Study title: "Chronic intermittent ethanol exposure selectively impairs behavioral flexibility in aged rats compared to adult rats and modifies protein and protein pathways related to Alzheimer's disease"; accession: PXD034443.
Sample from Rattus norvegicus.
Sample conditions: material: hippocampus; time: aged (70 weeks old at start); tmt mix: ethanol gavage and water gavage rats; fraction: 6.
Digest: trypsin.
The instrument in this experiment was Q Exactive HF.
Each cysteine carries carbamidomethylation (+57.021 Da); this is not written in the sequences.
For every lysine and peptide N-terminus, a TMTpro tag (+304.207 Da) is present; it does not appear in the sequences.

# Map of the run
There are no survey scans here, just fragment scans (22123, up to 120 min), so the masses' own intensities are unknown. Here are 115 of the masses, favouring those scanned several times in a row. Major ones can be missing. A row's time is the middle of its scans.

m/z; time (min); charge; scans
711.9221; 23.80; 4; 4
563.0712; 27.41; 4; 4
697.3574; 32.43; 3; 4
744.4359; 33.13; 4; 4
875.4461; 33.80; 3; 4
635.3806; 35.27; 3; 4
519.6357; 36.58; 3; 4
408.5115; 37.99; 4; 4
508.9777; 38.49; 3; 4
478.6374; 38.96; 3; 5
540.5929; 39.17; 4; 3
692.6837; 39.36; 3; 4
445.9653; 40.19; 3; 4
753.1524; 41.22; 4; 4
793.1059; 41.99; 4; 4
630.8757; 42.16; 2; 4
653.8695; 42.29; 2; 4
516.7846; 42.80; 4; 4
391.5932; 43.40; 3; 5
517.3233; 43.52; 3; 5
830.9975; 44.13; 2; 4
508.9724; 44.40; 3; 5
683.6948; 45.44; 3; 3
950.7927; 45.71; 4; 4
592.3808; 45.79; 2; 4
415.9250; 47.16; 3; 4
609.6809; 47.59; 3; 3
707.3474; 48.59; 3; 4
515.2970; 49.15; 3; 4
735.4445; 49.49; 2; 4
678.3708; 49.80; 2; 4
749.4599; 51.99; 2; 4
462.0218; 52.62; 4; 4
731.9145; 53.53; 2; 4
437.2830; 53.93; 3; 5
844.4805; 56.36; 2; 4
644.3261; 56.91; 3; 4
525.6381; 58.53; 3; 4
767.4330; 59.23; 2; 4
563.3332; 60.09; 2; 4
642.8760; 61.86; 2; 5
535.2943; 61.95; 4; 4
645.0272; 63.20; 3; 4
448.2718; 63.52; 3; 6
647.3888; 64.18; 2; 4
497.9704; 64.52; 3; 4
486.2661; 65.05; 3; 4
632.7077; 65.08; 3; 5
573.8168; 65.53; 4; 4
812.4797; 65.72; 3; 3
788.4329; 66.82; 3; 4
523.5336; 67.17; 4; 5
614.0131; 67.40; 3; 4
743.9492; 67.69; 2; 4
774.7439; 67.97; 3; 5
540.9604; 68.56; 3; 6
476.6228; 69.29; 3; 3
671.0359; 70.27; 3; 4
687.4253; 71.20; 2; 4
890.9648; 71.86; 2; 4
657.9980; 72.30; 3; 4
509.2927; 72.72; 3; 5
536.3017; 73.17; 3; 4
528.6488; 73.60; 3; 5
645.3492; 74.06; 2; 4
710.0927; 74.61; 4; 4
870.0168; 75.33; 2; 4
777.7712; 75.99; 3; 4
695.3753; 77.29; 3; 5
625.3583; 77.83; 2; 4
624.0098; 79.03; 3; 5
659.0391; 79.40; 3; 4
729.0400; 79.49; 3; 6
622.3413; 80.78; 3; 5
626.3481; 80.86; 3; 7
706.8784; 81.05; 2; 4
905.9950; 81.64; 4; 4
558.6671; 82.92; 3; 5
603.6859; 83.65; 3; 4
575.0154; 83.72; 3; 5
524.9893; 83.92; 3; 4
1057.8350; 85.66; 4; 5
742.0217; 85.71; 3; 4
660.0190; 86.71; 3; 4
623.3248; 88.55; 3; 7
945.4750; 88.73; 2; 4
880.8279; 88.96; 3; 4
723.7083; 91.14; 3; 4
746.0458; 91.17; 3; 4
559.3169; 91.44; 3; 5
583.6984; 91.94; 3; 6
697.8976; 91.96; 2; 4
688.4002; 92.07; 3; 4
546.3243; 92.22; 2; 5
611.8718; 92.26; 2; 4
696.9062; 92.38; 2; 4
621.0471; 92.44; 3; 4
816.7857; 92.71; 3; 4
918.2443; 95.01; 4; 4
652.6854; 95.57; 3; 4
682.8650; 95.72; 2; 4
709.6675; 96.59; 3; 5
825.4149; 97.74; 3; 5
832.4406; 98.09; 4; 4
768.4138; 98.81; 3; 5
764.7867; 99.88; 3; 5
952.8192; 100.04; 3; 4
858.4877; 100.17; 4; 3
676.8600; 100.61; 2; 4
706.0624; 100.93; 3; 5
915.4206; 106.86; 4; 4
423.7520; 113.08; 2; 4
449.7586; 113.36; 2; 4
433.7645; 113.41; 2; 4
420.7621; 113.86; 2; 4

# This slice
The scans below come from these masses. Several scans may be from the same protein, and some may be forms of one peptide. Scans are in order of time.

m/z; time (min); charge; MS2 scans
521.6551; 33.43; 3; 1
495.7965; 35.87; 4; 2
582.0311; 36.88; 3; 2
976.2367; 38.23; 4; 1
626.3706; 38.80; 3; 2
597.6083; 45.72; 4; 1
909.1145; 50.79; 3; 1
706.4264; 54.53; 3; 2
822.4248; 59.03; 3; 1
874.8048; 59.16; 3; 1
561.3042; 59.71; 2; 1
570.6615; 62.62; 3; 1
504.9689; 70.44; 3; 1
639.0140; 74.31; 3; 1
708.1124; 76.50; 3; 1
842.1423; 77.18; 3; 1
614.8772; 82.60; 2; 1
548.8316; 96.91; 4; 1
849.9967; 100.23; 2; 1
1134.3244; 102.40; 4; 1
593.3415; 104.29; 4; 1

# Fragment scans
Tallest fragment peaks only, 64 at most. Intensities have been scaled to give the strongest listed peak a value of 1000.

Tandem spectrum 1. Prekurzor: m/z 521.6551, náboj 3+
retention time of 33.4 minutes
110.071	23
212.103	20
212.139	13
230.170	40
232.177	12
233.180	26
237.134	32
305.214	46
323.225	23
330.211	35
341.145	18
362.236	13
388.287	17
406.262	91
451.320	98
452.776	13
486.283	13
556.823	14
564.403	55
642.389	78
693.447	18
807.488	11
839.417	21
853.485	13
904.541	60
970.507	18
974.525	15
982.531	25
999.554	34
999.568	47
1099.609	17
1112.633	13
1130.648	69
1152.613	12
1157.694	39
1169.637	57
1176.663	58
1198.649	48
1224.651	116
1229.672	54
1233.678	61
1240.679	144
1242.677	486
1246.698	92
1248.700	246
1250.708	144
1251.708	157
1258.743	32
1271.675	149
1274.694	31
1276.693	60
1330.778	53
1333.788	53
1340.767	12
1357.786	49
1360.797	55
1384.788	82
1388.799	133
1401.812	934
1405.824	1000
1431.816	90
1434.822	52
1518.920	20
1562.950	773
Peptide candidates:
* TPRPNELK | 0.90
Protein: Calmodulin-regulated spectrin-associated protein 2 (Camsap2, D4AEC2)
Annotated peaks: 1562.950 prec | 451.320 y1 | 406.262 b1 | 642.389 b3-NH3 | 904.541 y5 | 564.403 y2 | 305.214 tag ion | 1157.694 y7 | 330.211 b3^2+ | 999.554 b6 | 982.531 b6-NH3 | 693.447 y3 | 556.823 b7^2+ | 853.485 b5-NH3 | 1112.633 b7 | 452.776 y5^2+ | 807.488 y4

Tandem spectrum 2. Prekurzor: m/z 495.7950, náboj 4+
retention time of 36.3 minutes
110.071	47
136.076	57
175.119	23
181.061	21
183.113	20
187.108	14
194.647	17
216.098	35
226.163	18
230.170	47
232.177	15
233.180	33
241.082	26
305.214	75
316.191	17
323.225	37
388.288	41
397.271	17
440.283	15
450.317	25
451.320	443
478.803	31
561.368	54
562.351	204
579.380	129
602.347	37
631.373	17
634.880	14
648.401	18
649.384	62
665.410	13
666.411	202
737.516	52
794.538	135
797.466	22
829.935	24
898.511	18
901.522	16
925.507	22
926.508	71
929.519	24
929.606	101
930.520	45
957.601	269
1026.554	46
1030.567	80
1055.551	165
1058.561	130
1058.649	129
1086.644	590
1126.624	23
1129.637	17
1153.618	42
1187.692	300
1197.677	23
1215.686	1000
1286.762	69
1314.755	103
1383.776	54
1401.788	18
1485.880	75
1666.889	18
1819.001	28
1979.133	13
Peptide candidates:
* KGYEEVSQK | 0.99
Protein: ubiquitinyl hydrolase 1 (Otulin, B0BMY6)
Annotated peaks: 1215.686 b5 | 1086.644 b4 | 451.320 y1 | 1187.692 a5 | 957.601 b3 | 562.351 y2-NH3 | 666.411 y3 | 794.538 b2 | 1058.649 a4 | 579.380 y2 | 1314.755 b6 | 929.606 a3 | 305.214 tag ion | 1286.762 a6 | 649.384 y3-NH3 | 136.076 immonium Y | 1383.776 b7-H2O | 561.368 y2-H2O | 737.516 b1 | 216.098 SQ internal | 1197.677 b5-H2O | 1401.788 b7 | 648.401 y3-H2O | 226.163 y1^2+ | 187.108 VS internal

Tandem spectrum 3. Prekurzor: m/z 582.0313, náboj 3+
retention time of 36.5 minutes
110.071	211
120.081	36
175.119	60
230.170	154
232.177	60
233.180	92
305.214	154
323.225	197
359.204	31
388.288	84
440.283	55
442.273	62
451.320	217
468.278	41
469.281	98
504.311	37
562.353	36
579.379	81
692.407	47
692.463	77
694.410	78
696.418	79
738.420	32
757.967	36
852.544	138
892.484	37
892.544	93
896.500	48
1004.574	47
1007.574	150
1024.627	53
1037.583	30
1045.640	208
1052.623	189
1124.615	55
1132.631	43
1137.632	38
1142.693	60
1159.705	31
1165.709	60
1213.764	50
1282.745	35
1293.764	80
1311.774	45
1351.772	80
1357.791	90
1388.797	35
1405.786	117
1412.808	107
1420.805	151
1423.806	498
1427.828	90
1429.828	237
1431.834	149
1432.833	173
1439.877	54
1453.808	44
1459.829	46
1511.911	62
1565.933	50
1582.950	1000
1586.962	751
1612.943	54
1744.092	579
Peptide candidates:
* KDAEIQK | 0.90
Protein: G kinase-anchoring protein 1 (Gkap1, Q5XIG5)
Annotated peaks: 1744.092 prec | 451.320 y1 | 1052.623 b4 | 305.214 tag ion | 1007.574 y6 | 852.544 b2 | 892.544 y5 | 579.379 y2 | 1293.764 b6 | 692.463 y3 | 1165.709 b5 | 1024.627 a4 | 562.353 y2-NH3

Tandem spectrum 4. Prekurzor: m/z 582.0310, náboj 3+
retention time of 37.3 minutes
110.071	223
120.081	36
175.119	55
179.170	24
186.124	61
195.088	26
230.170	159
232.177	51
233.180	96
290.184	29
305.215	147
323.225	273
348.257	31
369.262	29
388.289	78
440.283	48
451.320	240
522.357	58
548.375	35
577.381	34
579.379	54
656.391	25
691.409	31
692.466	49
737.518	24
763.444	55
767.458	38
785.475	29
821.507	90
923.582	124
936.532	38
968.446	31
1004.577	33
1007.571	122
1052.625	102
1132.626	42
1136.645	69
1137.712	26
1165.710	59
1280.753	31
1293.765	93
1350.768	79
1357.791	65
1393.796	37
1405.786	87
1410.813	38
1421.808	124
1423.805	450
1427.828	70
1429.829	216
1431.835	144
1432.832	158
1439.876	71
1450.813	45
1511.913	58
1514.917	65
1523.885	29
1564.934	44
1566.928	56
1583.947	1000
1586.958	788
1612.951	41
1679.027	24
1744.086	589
Peptide candidates:
* KADELQK | 0.90
Annotated peaks: 1744.086 prec | 451.320 y1 | 305.215 tag ion | 923.582 b3 | 1007.571 y6 | 1052.625 b4 | 1293.765 b6 | 821.507 y4 | 1165.710 b5 | 579.379 y2 | 692.466 y3 | 936.532 y5 | 369.262 b1^2+ | 1137.712 a5 | 737.518 b1

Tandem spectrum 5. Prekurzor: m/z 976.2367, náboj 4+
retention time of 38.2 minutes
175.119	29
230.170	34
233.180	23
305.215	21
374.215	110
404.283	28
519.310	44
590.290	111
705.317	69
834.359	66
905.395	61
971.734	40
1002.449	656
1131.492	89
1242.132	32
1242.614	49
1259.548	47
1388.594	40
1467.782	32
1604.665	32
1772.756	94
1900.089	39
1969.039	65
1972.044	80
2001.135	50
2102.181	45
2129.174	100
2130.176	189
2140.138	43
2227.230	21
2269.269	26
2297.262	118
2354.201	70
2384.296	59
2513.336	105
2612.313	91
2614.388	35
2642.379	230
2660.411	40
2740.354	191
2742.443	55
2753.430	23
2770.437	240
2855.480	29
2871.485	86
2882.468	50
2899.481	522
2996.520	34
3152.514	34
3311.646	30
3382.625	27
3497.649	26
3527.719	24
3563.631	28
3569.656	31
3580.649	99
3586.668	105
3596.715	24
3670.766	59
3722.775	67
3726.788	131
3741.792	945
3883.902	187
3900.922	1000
Peptide candidates:
* VDEEEKEKTEPASEEQEPAEDTDQAR | 0.99
Protein: A-kinase anchor protein 12 (Akap12, Q5QD51)
Annotated peaks: 1002.449 y9 | 2130.176 b10 | 590.290 y5 | 374.215 y3 | 1772.756 y16 | 1131.492 y10 | 705.317 y6 | 834.359 y7 | 905.395 y8 | 2882.468 b17-H2O | 2001.135 b9 | 1259.548 y11 | 2102.181 a10 | 519.310 b2 | 971.734 prec-H2O^4+ | 1388.594 y12 | 1900.089 b8 | 2996.520 y21 | 1604.665 y14 | 1467.782 b7 | 175.119 y1 | 404.283 b1 | 2753.430 b16-H2O | 2227.230 b11 | 305.215 tag ion

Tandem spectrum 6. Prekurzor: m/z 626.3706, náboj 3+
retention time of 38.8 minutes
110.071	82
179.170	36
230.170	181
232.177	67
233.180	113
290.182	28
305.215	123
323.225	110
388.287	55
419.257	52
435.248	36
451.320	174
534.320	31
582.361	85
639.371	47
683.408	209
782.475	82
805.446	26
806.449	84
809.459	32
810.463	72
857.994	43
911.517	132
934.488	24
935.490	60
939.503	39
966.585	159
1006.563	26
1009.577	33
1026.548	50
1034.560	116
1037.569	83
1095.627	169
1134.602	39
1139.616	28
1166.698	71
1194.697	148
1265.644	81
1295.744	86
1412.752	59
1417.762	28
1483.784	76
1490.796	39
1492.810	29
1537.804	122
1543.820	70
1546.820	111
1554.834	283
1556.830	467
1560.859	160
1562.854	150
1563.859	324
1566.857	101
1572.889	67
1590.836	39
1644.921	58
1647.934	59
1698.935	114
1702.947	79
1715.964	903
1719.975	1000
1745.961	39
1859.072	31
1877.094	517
Peptide candidates:
* NKDEVTMK | 0.99
Protein: Fibronectin type III domain-containing protein 5 (Fndc5, Q8K3V5)
Annotated peaks: 1877.094 prec | 683.408 y3 | 451.320 y1 | 1095.627 b4 | 966.585 b3 | 1194.697 b5 | 911.517 y5 | 305.215 tag ion | 1295.744 b6 | 582.361 y2 | 782.475 y4 | 1166.698 a5 | 419.257 b1 | 1026.548 y6 | 639.371 b6-H2O^2+

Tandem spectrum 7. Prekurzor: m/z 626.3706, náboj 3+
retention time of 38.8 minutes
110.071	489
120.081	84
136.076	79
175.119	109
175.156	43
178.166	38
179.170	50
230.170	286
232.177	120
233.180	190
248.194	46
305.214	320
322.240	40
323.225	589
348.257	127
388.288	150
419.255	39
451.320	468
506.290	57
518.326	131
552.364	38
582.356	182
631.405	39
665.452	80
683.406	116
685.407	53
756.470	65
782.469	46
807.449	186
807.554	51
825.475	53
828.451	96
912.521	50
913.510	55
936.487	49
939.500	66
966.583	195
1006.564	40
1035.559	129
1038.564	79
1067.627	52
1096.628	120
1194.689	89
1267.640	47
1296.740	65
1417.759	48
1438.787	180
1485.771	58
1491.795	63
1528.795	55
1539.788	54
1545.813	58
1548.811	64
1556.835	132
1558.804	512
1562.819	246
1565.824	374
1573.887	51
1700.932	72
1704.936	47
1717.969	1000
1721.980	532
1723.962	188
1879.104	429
Same precursor as scan 6 and at about the same time. Recurring here: scan 6's b1, b3, b5, y1, y2, y3 and y4.
Peptide candidates:
* NKDEVTMK | 0.90
Protein: Fibronectin type III domain-containing protein 5 (Fndc5, Q8K3V5)
Annotated peaks: 451.320 y1 | 305.214 tag ion | 966.583 b3 | 582.356 y2 | 683.406 y3 | 1194.689 b5 | 782.469 y4 | 419.255 b1

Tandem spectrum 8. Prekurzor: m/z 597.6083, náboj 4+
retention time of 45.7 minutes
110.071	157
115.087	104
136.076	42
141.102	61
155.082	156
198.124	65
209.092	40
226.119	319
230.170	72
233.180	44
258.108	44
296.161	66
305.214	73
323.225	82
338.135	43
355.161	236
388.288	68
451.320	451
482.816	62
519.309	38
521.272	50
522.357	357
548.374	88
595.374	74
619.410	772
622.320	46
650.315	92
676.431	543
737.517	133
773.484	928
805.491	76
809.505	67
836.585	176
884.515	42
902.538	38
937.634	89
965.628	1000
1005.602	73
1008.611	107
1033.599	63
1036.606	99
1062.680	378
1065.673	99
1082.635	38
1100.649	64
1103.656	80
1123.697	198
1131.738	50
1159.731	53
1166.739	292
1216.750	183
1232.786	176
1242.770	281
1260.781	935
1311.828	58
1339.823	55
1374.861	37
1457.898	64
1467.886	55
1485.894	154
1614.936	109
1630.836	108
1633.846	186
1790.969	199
Peptide candidates:
* KVEPPTPQEPGPAK | 0.99
Protein: Myosin phosphatase Rho interacting protein (Mprip, A0A0G2JUR5)
Annotated peaks: 965.628 b3 | 1260.781 b6 | 773.484 y5 | 619.410 y3 | 676.431 y4 | 451.320 y1 | 1062.680 b4 | 522.357 y2 | 226.119 PQ internal | 1242.770 b6-H2O | 355.161 PQE internal | 1232.786 a6 | 836.585 b2 | 155.082 PG internal | 1485.894 b8 | 737.517 b1 | 1614.936 b9 | 650.315 PPTPQE internal | 937.634 a3 | 305.214 tag ion | 296.161 PPT internal | 198.124 PQ-CO internal | 1457.898 a8 | 1339.823 b7-H2O | 1467.886 b8-H2O | 1159.731 b5 | 1131.738 a5 | 521.272 PPTPQ internal | 258.108 QE internal | 884.515 y6-H2O

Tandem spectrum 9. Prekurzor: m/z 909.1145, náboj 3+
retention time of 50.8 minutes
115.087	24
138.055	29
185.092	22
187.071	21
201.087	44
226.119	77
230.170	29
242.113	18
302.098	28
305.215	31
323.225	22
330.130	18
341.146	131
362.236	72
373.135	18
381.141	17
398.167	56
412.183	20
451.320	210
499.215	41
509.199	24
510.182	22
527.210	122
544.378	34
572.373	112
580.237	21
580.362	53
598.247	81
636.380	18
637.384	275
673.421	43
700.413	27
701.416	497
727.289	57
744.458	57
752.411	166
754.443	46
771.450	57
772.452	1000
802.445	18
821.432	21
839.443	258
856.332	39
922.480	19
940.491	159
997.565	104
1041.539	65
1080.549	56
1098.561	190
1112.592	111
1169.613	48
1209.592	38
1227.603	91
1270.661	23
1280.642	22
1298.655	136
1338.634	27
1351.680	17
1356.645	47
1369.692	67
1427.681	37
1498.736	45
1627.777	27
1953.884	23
Peptide candidates:
* GPLEAPQDGEAEEGTTSDGEK | 0.99
Protein: A-kinase anchor protein 12 (Akap12, Q5QD51)
Annotated peaks: 772.452 b5 | 701.416 b4 | 637.384 y3 | 839.443 y5 | 451.320 y1 | 1098.561 y8 | 752.411 y4 | 940.491 y6 | 1298.655 b10 | 341.146 PQD internal | 527.210 PQDGE internal | 572.373 b3 | 1112.592 b8 | 997.565 b7 | 1227.603 y9 | 598.247 PQDGEA internal | 226.119 PQ internal | 362.236 b1 | 1369.692 b11 | 1041.539 y7 | 744.458 a5 | 398.167 PQDG internal | 1080.549 y8-H2O | 580.362 y2 | 1169.613 b9 | 1356.645 y10 | 754.443 b5-H2O | 1498.736 b12 | 201.087 EA internal | 673.421 a4 | 1209.592 y9-H2O | 1427.681 y11 | 544.378 a3 | 305.215 tag ion | 302.098 DGE internal | 1627.777 b13 | 1338.634 y10-H2O | 1270.661 a10 | 1953.884 y16 | 1280.642 b10-H2O | 821.432 y5-H2O | 187.071 GE internal | 412.183 APQD internal | 922.480 y6-H2O | 330.130 EAE internal | 373.135 DGEA internal | 1351.680 b11-H2O

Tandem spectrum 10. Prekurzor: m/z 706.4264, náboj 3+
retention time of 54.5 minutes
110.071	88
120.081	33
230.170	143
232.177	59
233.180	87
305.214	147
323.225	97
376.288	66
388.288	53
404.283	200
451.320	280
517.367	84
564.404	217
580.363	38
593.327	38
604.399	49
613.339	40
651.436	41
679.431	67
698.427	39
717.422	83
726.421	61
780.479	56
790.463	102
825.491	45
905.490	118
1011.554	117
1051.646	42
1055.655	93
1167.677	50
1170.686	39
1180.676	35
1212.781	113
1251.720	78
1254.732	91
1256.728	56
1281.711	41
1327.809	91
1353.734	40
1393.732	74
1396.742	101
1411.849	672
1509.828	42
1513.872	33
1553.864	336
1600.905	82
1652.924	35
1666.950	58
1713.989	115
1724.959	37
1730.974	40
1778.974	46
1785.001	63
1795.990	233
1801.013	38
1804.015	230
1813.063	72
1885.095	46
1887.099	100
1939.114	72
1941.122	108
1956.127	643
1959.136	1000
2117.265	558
Peptide candidates:
* VLSADDKTN[+0.9840]IK | 0.99
Protein: Hemoglobin subunit alpha-1/2 (Hba1, P01946) (or a close relative)
Annotated peaks: 2117.265 prec | 1553.864 b9 | 451.320 y1 | 564.404 y2 | 404.283 b1 | 305.214 tag ion | 905.490 b6 | 1713.989 y10 | 1212.781 y5 | 790.463 b5 | 1327.809 y6 | 517.367 b2 | 1600.905 y9 | 679.431 y3 | 376.288 a1 | 1666.950 b10 | 780.479 y4 | 604.399 b3 | 1513.872 y8

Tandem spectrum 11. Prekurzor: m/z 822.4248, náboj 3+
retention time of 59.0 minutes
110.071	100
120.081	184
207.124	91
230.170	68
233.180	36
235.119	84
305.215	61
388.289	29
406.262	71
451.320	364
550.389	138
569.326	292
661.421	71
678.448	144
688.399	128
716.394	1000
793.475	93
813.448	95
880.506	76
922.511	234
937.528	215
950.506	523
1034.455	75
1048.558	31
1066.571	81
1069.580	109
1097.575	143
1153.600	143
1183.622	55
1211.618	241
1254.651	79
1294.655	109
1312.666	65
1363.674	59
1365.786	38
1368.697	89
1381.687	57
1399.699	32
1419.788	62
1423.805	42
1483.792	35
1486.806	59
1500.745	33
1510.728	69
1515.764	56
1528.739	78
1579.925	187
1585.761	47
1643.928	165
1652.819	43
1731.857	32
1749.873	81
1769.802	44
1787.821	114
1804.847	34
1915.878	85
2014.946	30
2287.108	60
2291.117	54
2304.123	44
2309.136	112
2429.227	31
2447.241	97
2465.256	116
Peptide candidates:
* TYFPHFNTSEGSDQVK | 0.99
Protein: a variant or close relative of Hemoglobin subunit alpha-1/2 (Hba1, P01946)
Annotated peaks: 716.394 b3 | 950.506 b5 | 451.320 y1 | 569.326 b2 | 1211.618 b7 | 922.511 a5 | 937.528 y6 | 120.081 immonium F | 678.448 y3 | 1097.575 b6 | 1153.600 y8 | 550.389 y2 | 688.399 a3 | 2465.256 prec | 1787.821 b13 | 1069.580 a6 | 1294.655 b8-H2O | 110.071 immonium H | 813.448 b4 | 793.475 y4 | 207.124 PH-CO internal | 1368.697 y10 | 1915.878 b14 | 235.119 PH internal | 1066.571 y7 | 1749.873 y13 | 1254.651 y9 | 1528.739 b10 | 880.506 y5 | 406.262 b1 | 661.421 y3-NH3 | 1510.728 b10-H2O | 1312.666 b8 | 305.215 tag ion | 1381.687 b9-H2O | 1515.764 y11 | 1183.622 a7 | 1585.761 b11 | 1769.802 b13-H2O | 1652.819 y12 | 1500.745 a10 | 1399.699 b9 | 1731.857 y13-H2O | 1048.558 y7-H2O | 2014.946 b15

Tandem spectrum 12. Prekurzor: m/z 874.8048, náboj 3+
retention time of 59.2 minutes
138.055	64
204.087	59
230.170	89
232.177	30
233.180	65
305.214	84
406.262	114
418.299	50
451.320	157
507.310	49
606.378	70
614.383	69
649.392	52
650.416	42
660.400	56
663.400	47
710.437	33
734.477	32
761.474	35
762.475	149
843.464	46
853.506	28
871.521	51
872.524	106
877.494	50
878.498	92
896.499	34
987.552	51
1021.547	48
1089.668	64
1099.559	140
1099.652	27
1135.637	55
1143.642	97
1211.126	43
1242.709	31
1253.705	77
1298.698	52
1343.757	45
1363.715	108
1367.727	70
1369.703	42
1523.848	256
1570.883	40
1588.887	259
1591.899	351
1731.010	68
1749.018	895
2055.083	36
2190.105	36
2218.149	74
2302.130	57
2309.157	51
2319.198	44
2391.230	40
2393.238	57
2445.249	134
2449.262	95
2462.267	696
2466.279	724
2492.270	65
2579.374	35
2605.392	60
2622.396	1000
Peptide candidates:
* TYGTSGLDNRPLFGETSAK | 0.90
Protein: Similar to chromosome 7 open reading frame 23 (Predicted), isoform CRA_b (Tmem243, A6K229)
Annotated peaks: 2622.396 prec | 1523.848 y11 | 451.320 y1 | 1099.559 b8 | 406.262 b1 | 878.498 y6-H2O | 305.214 tag ion | 1253.705 y9 | 1369.703 b10 | 896.499 y6 | 710.437 y4

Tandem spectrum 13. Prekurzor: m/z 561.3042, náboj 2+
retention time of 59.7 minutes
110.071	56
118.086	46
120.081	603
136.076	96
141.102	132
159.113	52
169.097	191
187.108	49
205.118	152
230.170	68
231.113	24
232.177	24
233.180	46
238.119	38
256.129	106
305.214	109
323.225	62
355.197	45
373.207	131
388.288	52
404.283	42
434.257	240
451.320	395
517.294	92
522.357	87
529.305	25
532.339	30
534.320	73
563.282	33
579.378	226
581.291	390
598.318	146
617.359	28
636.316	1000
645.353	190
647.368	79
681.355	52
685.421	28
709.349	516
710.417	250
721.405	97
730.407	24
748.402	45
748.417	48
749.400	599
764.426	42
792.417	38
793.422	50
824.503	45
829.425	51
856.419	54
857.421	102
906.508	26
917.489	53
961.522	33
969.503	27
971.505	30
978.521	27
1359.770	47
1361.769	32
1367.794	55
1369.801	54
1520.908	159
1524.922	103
Peptide candidates:
* ESDIPASV | 0.95
Protein: Protein farnesyltransferase/geranylgeranyltransferase type-1 subunit alpha (Fnta, Q04631)
Annotated peaks: 636.316 b3 | 749.400 b4 | 434.257 b1 | 205.118 y2 | 373.207 y4 | 305.214 tag ion | 256.129 PAS internal | 721.405 a4 | 917.489 b6 | 187.108 y2-H2O | 118.086 y1 | 355.197 y4-H2O | 238.119 PAS-H2O internal
Probable second peptide in the scan: EM[+15.9949]QFLMQK/3 at m/z 560.31, with 451.320 y1 | 579.378 y2 | 581.291 b2 | 709.349 b3 | 710.417 y3 | 856.419 b4 | 969.503 b5

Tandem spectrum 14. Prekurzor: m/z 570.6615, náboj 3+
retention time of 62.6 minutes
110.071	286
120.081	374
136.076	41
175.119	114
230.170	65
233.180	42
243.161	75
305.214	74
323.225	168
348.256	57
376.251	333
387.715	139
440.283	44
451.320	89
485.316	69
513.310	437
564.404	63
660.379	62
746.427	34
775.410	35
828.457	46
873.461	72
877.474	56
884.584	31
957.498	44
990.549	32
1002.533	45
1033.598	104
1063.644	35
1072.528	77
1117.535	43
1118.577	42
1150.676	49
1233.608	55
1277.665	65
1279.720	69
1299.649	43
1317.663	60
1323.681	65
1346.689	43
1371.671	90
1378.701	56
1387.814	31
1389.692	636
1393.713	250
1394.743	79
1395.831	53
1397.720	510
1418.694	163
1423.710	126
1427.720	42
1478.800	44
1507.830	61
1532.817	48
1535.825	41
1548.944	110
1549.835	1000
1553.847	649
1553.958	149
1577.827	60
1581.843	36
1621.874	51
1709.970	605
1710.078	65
Peptide candidates: unassigned

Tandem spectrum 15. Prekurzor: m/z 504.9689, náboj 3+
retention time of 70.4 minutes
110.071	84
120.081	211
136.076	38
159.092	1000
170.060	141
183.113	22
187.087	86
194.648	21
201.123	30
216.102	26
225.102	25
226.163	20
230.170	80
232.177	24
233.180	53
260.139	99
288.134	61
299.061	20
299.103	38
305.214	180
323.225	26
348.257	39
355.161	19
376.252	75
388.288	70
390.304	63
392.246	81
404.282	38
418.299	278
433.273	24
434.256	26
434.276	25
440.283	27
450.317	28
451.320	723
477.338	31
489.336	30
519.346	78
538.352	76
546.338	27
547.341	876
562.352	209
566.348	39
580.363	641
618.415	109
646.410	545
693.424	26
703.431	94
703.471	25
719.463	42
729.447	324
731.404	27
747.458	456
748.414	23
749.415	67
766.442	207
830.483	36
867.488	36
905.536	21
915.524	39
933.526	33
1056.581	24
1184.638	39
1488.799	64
Peptide candidates:
* LEVTWEK | 0.99
Protein: leucine--tRNA ligase (Lars2, A0A8I5ZU78)
Annotated peaks: 159.092 immonium W | 547.341 b2 | 451.320 y1 | 580.363 y2 | 646.410 b3 | 747.458 b4 | 729.447 b4-H2O | 418.299 b1 | 562.352 y2-H2O | 766.442 y3 | 305.214 tag ion | 618.415 a3 | 260.139 TW-CO internal | 519.346 a2 | 749.415 y3-NH3 | 390.304 a1 | 288.134 TW internal | 719.463 a4 | 915.524 b5-H2O | 867.488 y4 | 201.123 VT internal | 183.113 VT-H2O internal | 226.163 y1^2+

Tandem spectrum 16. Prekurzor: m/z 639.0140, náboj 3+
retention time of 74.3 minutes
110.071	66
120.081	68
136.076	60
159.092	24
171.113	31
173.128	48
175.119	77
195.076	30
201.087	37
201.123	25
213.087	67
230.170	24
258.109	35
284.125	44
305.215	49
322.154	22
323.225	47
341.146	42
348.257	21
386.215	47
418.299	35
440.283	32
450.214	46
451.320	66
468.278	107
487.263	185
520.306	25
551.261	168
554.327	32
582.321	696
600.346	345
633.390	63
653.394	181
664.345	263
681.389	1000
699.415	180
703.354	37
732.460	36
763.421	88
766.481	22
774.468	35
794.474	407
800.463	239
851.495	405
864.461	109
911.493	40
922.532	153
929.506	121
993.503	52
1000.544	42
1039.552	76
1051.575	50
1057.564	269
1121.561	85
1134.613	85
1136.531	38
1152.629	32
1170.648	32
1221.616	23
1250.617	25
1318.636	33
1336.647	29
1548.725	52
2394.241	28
Peptide candidates:
* YNVLGAETVLTQM[+15.9949]R | 0.99
Protein: Heterogeneous nuclear ribonucleoprotein U-like protein 2 (Hnrnpul2, A6HZV0)
Annotated peaks: 681.389 b3 | 582.321 b2 | 794.474 b4 | 851.495 b5 | 600.346 y5-CH4SO | 1057.564 y10-CH4SO | 664.345 y5 | 800.463 y7-CH4SO | 487.263 y4-CH4SO | 653.394 a3 | 699.415 y6-CH4SO | 551.261 y4 | 922.532 b6 | 929.506 y8-CH4SO | 864.461 y7 | 468.278 b1 | 763.421 y6 | 1121.561 y10 | 1134.613 b8-H2O | 175.119 y1 | 136.076 immonium Y | 993.503 y8 | 1051.575 b7 | 305.215 tag ion | 173.128 TV-CO internal | 386.215 y3-CH4SO | 450.214 y3 | 1000.544 y9-CH4SO | 201.087 AE internal | 258.109 GAE internal | 1170.648 y11-CH4SO | 1152.629 b8 | 554.327 a2 | 440.283 a1 | 171.113 LG internal | 201.123 TV internal | 766.481 a4 | 322.154 y2

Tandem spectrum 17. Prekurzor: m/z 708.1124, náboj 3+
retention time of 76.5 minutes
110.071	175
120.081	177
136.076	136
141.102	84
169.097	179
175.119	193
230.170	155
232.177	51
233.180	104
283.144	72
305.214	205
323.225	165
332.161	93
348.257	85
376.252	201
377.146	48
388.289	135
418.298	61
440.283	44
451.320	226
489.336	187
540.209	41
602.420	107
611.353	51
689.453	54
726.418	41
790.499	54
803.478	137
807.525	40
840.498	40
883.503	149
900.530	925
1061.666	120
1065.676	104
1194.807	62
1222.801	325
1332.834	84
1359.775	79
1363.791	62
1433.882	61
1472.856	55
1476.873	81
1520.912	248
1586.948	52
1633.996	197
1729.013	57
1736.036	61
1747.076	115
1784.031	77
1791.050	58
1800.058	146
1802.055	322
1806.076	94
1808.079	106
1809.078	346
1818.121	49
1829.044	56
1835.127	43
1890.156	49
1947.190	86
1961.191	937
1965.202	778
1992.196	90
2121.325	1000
Peptide candidates:
* AILSTKPPGTFLLR | 0.99
Protein: Signal transducer and activator of transcription 3 (Stat3, P52631)
Annotated peaks: 900.530 y8 | 1222.801 b6 | 1520.912 y11 | 305.214 tag ion | 376.252 b1 | 1633.996 y12 | 175.119 y1 | 489.336 b2 | 120.081 immonium F | 883.503 y8-NH3 | 803.478 y7 | 1061.666 prec^2+ | 1747.076 y13 | 602.420 b3 | 348.257 a1 | 1332.834 y9 | 1194.807 a6 | 1433.882 y10 | 790.499 b5 | 689.453 b4 | 1835.127 b12

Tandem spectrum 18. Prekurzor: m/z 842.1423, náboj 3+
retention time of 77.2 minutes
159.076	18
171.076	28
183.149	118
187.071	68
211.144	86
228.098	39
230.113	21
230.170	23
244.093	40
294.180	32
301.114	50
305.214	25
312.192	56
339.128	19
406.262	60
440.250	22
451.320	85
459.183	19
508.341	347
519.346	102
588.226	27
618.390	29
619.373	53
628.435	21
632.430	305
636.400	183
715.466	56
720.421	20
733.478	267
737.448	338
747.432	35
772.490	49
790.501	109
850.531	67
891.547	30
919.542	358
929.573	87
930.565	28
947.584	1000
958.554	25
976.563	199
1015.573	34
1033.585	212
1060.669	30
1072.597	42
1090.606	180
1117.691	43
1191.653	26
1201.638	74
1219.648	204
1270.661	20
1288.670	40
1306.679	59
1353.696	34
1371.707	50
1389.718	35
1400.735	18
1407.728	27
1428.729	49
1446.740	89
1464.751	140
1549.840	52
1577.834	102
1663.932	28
Peptide candidates:
* TLLTGEGGGESTGLPLTQGK | 0.99
Protein: Myosin phosphatase Rho interacting protein (Mprip, A0A0G2JUR5)
Annotated peaks: 947.584 y6 | 919.542 b6 | 508.341 y2 | 737.448 y4 | 632.430 b3 | 733.478 b4 | 1033.585 b8 | 1219.648 b10 | 976.563 b7 | 636.400 y3 | 1090.606 b9 | 1464.751 b13 | 183.149 LP-CO internal | 790.501 b5 | 519.346 b2 | 1577.834 b14 | 1446.740 b13-H2O | 929.573 y6-H2O | 211.144 LP internal | 451.320 y1 | 1201.638 b10-H2O | 187.071 GE internal | 850.531 y5 | 406.262 b1 | 1306.679 b11 | 312.192 PLT internal | 715.466 b4-H2O | 619.373 y3-NH3 | 1549.840 a14 | 301.114 GEGG internal | 772.490 b5-H2O | 1117.691 y8 | 1072.597 b9-H2O | 1288.670 b11-H2O | 244.093 GEG internal | 1389.718 b12-H2O | 1015.573 b8-H2O | 294.180 PLT-H2O internal | 1060.669 y7 | 891.547 a6 | 618.390 y3-H2O | 930.565 y6-NH3 | 1407.728 b12 | 1191.653 a10 | 958.554 b7-H2O | 305.214 tag ion | 440.250 PLTQ internal | 230.113 TQ internal | 720.421 y4-NH3 | 159.076 TG internal

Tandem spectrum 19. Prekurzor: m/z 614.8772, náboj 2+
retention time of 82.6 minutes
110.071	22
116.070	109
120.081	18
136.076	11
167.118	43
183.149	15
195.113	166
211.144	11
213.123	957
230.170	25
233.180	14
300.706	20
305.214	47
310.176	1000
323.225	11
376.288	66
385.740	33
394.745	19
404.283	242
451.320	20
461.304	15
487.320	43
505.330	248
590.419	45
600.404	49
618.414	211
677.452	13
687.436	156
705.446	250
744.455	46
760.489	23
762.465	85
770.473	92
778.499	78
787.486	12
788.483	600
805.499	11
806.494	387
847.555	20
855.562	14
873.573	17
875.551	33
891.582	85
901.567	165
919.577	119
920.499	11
Peptide candidates:
* VTISTLPPP | 0.99
Protein: Proteasome subunit beta type-6 (Psmb6, P28073)
Annotated peaks: 310.176 y3 | 213.123 y2 | 788.483 b5-H2O | 806.494 b5 | 705.446 b4 | 505.330 b2 | 404.283 b1 | 618.414 b3 | 195.113 y2-H2O | 901.567 b6-H2O | 687.436 b4-H2O | 919.577 b6 | 116.070 y1 | 891.582 a6 | 778.499 a5 | 376.288 a1 | 600.404 b3-H2O | 305.214 tag ion | 590.419 a3 | 487.320 b2-H2O | 183.149 LP-CO internal | 677.452 a4 | 211.144 LP internal

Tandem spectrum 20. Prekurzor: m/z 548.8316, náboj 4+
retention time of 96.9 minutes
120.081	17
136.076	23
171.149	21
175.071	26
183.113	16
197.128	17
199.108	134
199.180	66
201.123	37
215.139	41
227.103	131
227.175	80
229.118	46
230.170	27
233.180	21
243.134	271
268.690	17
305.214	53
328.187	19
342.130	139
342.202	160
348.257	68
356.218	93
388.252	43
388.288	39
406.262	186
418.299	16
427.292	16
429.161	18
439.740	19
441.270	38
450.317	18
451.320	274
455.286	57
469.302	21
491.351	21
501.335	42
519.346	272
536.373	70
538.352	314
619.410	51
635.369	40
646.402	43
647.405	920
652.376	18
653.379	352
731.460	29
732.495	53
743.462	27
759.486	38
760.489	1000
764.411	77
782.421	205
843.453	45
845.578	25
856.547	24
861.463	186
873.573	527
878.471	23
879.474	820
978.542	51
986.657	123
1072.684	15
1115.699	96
Peptide candidates:
* TLQIILEVVPEDSK | 0.99
Protein: Solute carrier family 7 member 11 (Slc7a11, A0ABK0LY33)
Annotated peaks: 760.489 b4 | 647.405 b3 | 879.474 y5 | 873.573 b5 | 653.379 y3 | 538.352 y2 | 451.320 y1 | 519.346 b2 | 243.134 LE internal | 782.421 y4 | 406.262 b1 | 861.463 y5-H2O | 342.202 LEV internal | 342.130 PED internal | 199.108 PE-CO internal | 227.103 PE internal | 986.657 b6 | 1115.699 b7 | 356.218 ILE internal | 227.175 II internal | 764.411 y4-H2O | 199.180 II-CO internal | 455.286 ILEV internal | 732.495 a4 | 305.214 tag ion | 978.542 y6 | 619.410 a3 | 229.118 EV internal | 501.335 b2-H2O | 215.139 LE-CO internal | 635.369 y3-H2O | 441.270 LEVV internal | 201.123 EV-CO internal | 743.462 b4-NH3 | 845.578 a5 | 856.547 b5-NH3 | 469.302 IILE internal | 491.351 a2 | 328.187 EVV internal | 429.161 PEDS internal | 197.128 VP internal

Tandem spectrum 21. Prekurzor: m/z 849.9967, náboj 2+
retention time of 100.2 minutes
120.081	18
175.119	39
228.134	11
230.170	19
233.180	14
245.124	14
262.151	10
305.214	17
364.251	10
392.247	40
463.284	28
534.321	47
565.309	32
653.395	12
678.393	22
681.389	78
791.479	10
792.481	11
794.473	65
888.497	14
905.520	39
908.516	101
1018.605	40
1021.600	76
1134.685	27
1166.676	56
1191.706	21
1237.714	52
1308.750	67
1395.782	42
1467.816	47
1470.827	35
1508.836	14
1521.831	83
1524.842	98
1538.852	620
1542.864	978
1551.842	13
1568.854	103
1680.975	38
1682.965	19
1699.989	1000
Peptide candidates:
* SAAFLNLIGFVSR | 0.99
Protein: Biliverdin reductase A (Blvra, P46844)
Annotated peaks: 908.516 b6 | 681.389 b4 | 1021.600 b7 | 794.473 b5 | 534.321 b3 | 392.247 b1 | 1018.605 y9 | 905.520 y8 | 175.119 y1 | 565.309 y5 | 463.284 b2 | 1134.685 b8 | 678.393 y6 | 1191.706 b9 | 120.081 immonium F | 305.214 tag ion | 888.497 y8-NH3 | 245.124 y2-NH3 | 653.395 a4 | 791.479 y7 | 262.151 y2 | 364.251 a1

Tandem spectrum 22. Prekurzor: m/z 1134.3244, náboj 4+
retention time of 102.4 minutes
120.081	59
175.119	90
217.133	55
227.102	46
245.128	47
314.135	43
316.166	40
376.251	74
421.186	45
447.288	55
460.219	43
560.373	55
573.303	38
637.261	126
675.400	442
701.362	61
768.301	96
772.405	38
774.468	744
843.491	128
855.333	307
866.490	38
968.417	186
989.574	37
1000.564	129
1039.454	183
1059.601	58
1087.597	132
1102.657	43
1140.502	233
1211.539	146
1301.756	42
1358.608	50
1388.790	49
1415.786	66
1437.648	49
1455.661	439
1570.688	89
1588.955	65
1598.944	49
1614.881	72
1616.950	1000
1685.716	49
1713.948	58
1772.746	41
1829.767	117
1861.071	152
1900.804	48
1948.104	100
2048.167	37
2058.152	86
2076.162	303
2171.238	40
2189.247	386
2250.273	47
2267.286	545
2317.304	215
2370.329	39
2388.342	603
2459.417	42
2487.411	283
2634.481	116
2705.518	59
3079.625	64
Peptide candidates:
* AALDVPESPKPFSQIQAVFAGSDDPFATALSMSEMDR | 0.99
Protein: Trafficking protein particle complex subunit 12 (Trappc12, D3ZE49)
Annotated peaks: 1616.950 b10 | 774.468 b5 | 2388.342 b17 | 675.400 b4 | 1455.661 y13 | 2189.247 b15 | 855.333 y7 | 2076.162 b14 | 2487.411 b18 | 1140.502 y10 | 2317.304 b16 | 968.417 y8 | 1039.454 y9 | 1861.071 b12 | 1211.539 y11 | 1087.597 b8 | 1000.564 b7 | 843.491 PESPK internal | 637.261 y5 | 1829.767 y17 | 2634.481 b19 | 1948.104 b13 | 768.301 y6 | 175.119 y1 | 1570.688 y14 | 2058.152 b14-H2O | 376.251 b1 | 1588.955 a10 | 3079.625 b24 | 701.362 PFSQIQ internal | 2705.518 b20 | 120.081 immonium F | 1059.601 a8 | 217.133 PF-CO internal | 447.288 b2 | 560.373 b3 | 1358.608 y12 | 1437.648 y13-H2O | 1685.716 y15 | 1598.944 b10-H2O | 1900.804 y18 | 245.128 PF internal | 227.102 PE internal | 421.186 y3 | 460.219 PFSQ internal | 314.135 PES internal | 2459.417 a18 | 1772.746 y16 | 2171.238 b15-H2O | 316.166 PFA internal | 2370.329 b17-H2O | 573.303 PFSQI internal | 989.574 PKPFSQ internal | 2048.167 a14

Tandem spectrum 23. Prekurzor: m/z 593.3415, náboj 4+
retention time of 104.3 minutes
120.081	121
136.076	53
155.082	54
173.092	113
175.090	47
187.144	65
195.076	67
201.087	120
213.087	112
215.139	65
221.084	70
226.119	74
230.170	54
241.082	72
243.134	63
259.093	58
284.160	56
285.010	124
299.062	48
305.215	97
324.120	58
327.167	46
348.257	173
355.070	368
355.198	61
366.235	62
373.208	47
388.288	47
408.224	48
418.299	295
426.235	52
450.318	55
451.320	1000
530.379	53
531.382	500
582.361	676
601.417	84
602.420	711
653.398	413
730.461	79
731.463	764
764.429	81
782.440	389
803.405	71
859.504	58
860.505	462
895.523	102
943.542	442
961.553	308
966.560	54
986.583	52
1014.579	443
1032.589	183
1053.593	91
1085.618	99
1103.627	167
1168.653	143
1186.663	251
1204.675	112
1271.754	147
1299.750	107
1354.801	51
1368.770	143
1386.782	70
Peptide candidates:
* LLAEETAATISAIEAMK | 0.99
Protein: Myosin phosphatase Rho interacting protein (Mprip, A0A0G2JUR5)
Annotated peaks: 451.320 y1 | 731.463 b4 | 602.420 b3 | 582.361 y2 | 531.382 b2 | 860.505 b5 | 1014.579 b7-H2O | 943.542 b6-H2O | 653.398 y3 | 782.440 y4 | 961.553 b6 | 418.299 b1 | 1186.663 b9-H2O | 1032.589 b7 | 1103.627 b8 | 201.087 AE internal | 173.092 TA internal | 1204.675 b9 | 1299.750 b10-H2O | 895.523 y5 | 1085.618 b8-H2O | 305.215 tag ion | 1053.593 y7 | 764.429 y4-H2O | 241.082 EE-H2O internal | 1386.782 b11-H2O | 215.139 TI internal | 187.144 TI-CO internal | 243.134 IE internal | 259.093 EE internal | 155.082 TA-H2O internal | 966.560 y6 | 373.208 ATIS internal

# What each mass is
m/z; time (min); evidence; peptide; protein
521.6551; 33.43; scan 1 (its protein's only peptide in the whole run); TPRPNELK; Camsap2 (rests on one peptide)
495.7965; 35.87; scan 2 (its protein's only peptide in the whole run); KGYEEVSQK; Otulin (rests on one peptide)
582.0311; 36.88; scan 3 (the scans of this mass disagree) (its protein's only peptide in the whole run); KDAEIQK; Gkap1 (rests on one peptide)
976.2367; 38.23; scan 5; VDEEEKEKTEPASEEQEPAEDTDQAR; Akap12
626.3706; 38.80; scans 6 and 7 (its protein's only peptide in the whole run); NKDEVTMK; Fndc5 (rests on one peptide)
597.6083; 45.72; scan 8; KVEPPTPQEPGPAK; Mprip
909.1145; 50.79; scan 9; GPLEAPQDGEAEEGTTSDGEK; Akap12
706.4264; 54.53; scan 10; VLSADDKTN[+0.9840]IK; Hba1 (or a close relative)
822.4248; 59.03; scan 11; TYFPHFNTSEGSDQVK; a variant or close relative of Hba1
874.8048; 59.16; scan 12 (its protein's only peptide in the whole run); TYGTSGLDNRPLFGETSAK; Tmem243 (rests on one peptide)
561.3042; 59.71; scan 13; ESDIPASV; Fnta
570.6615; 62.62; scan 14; unassigned; -
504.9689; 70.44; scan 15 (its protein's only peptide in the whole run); LEVTWEK; Lars2 (rests on one peptide)
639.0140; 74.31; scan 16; YNVLGAETVLTQM[+15.9949]R; Hnrnpul2
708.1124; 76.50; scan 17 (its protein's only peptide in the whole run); AILSTKPPGTFLLR; Stat3 (rests on one peptide)
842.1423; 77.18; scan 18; TLLTGEGGGESTGLPLTQGK; Mprip
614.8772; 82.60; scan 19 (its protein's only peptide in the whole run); VTISTLPPP; Psmb6 (rests on one peptide)
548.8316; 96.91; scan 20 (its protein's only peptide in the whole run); TLQIILEVVPEDSK; Slc7a11 (rests on one peptide)
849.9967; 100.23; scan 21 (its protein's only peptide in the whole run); SAAFLNLIGFVSR; Blvra (rests on one peptide)
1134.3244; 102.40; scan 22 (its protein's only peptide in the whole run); AALDVPESPKPFSQIQAVFAGSDDPFATALSMSEMDR; Trappc12 (rests on one peptide)
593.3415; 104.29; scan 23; LLAEETAATISAIEAMK; Mprip

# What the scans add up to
- Scans 5 and 9: 2 peptides of A-kinase anchor protein 12 (Akap12, Q5QD51). These scans cover residues 323-348 and 569-589 of its 1687 residues.
- Scans 8, 18 and 23: 3 peptides of Myosin phosphatase Rho interacting protein (Mprip, A0A0G2JUR5). These scans cover residues 161-174, 2150-2166 and 2268-2287 of its 2428 residues.
- Scans 10 and 11: 2 peptides of Hemoglobin subunit alpha-1/2 (Hba1, P01946) or of its close relatives.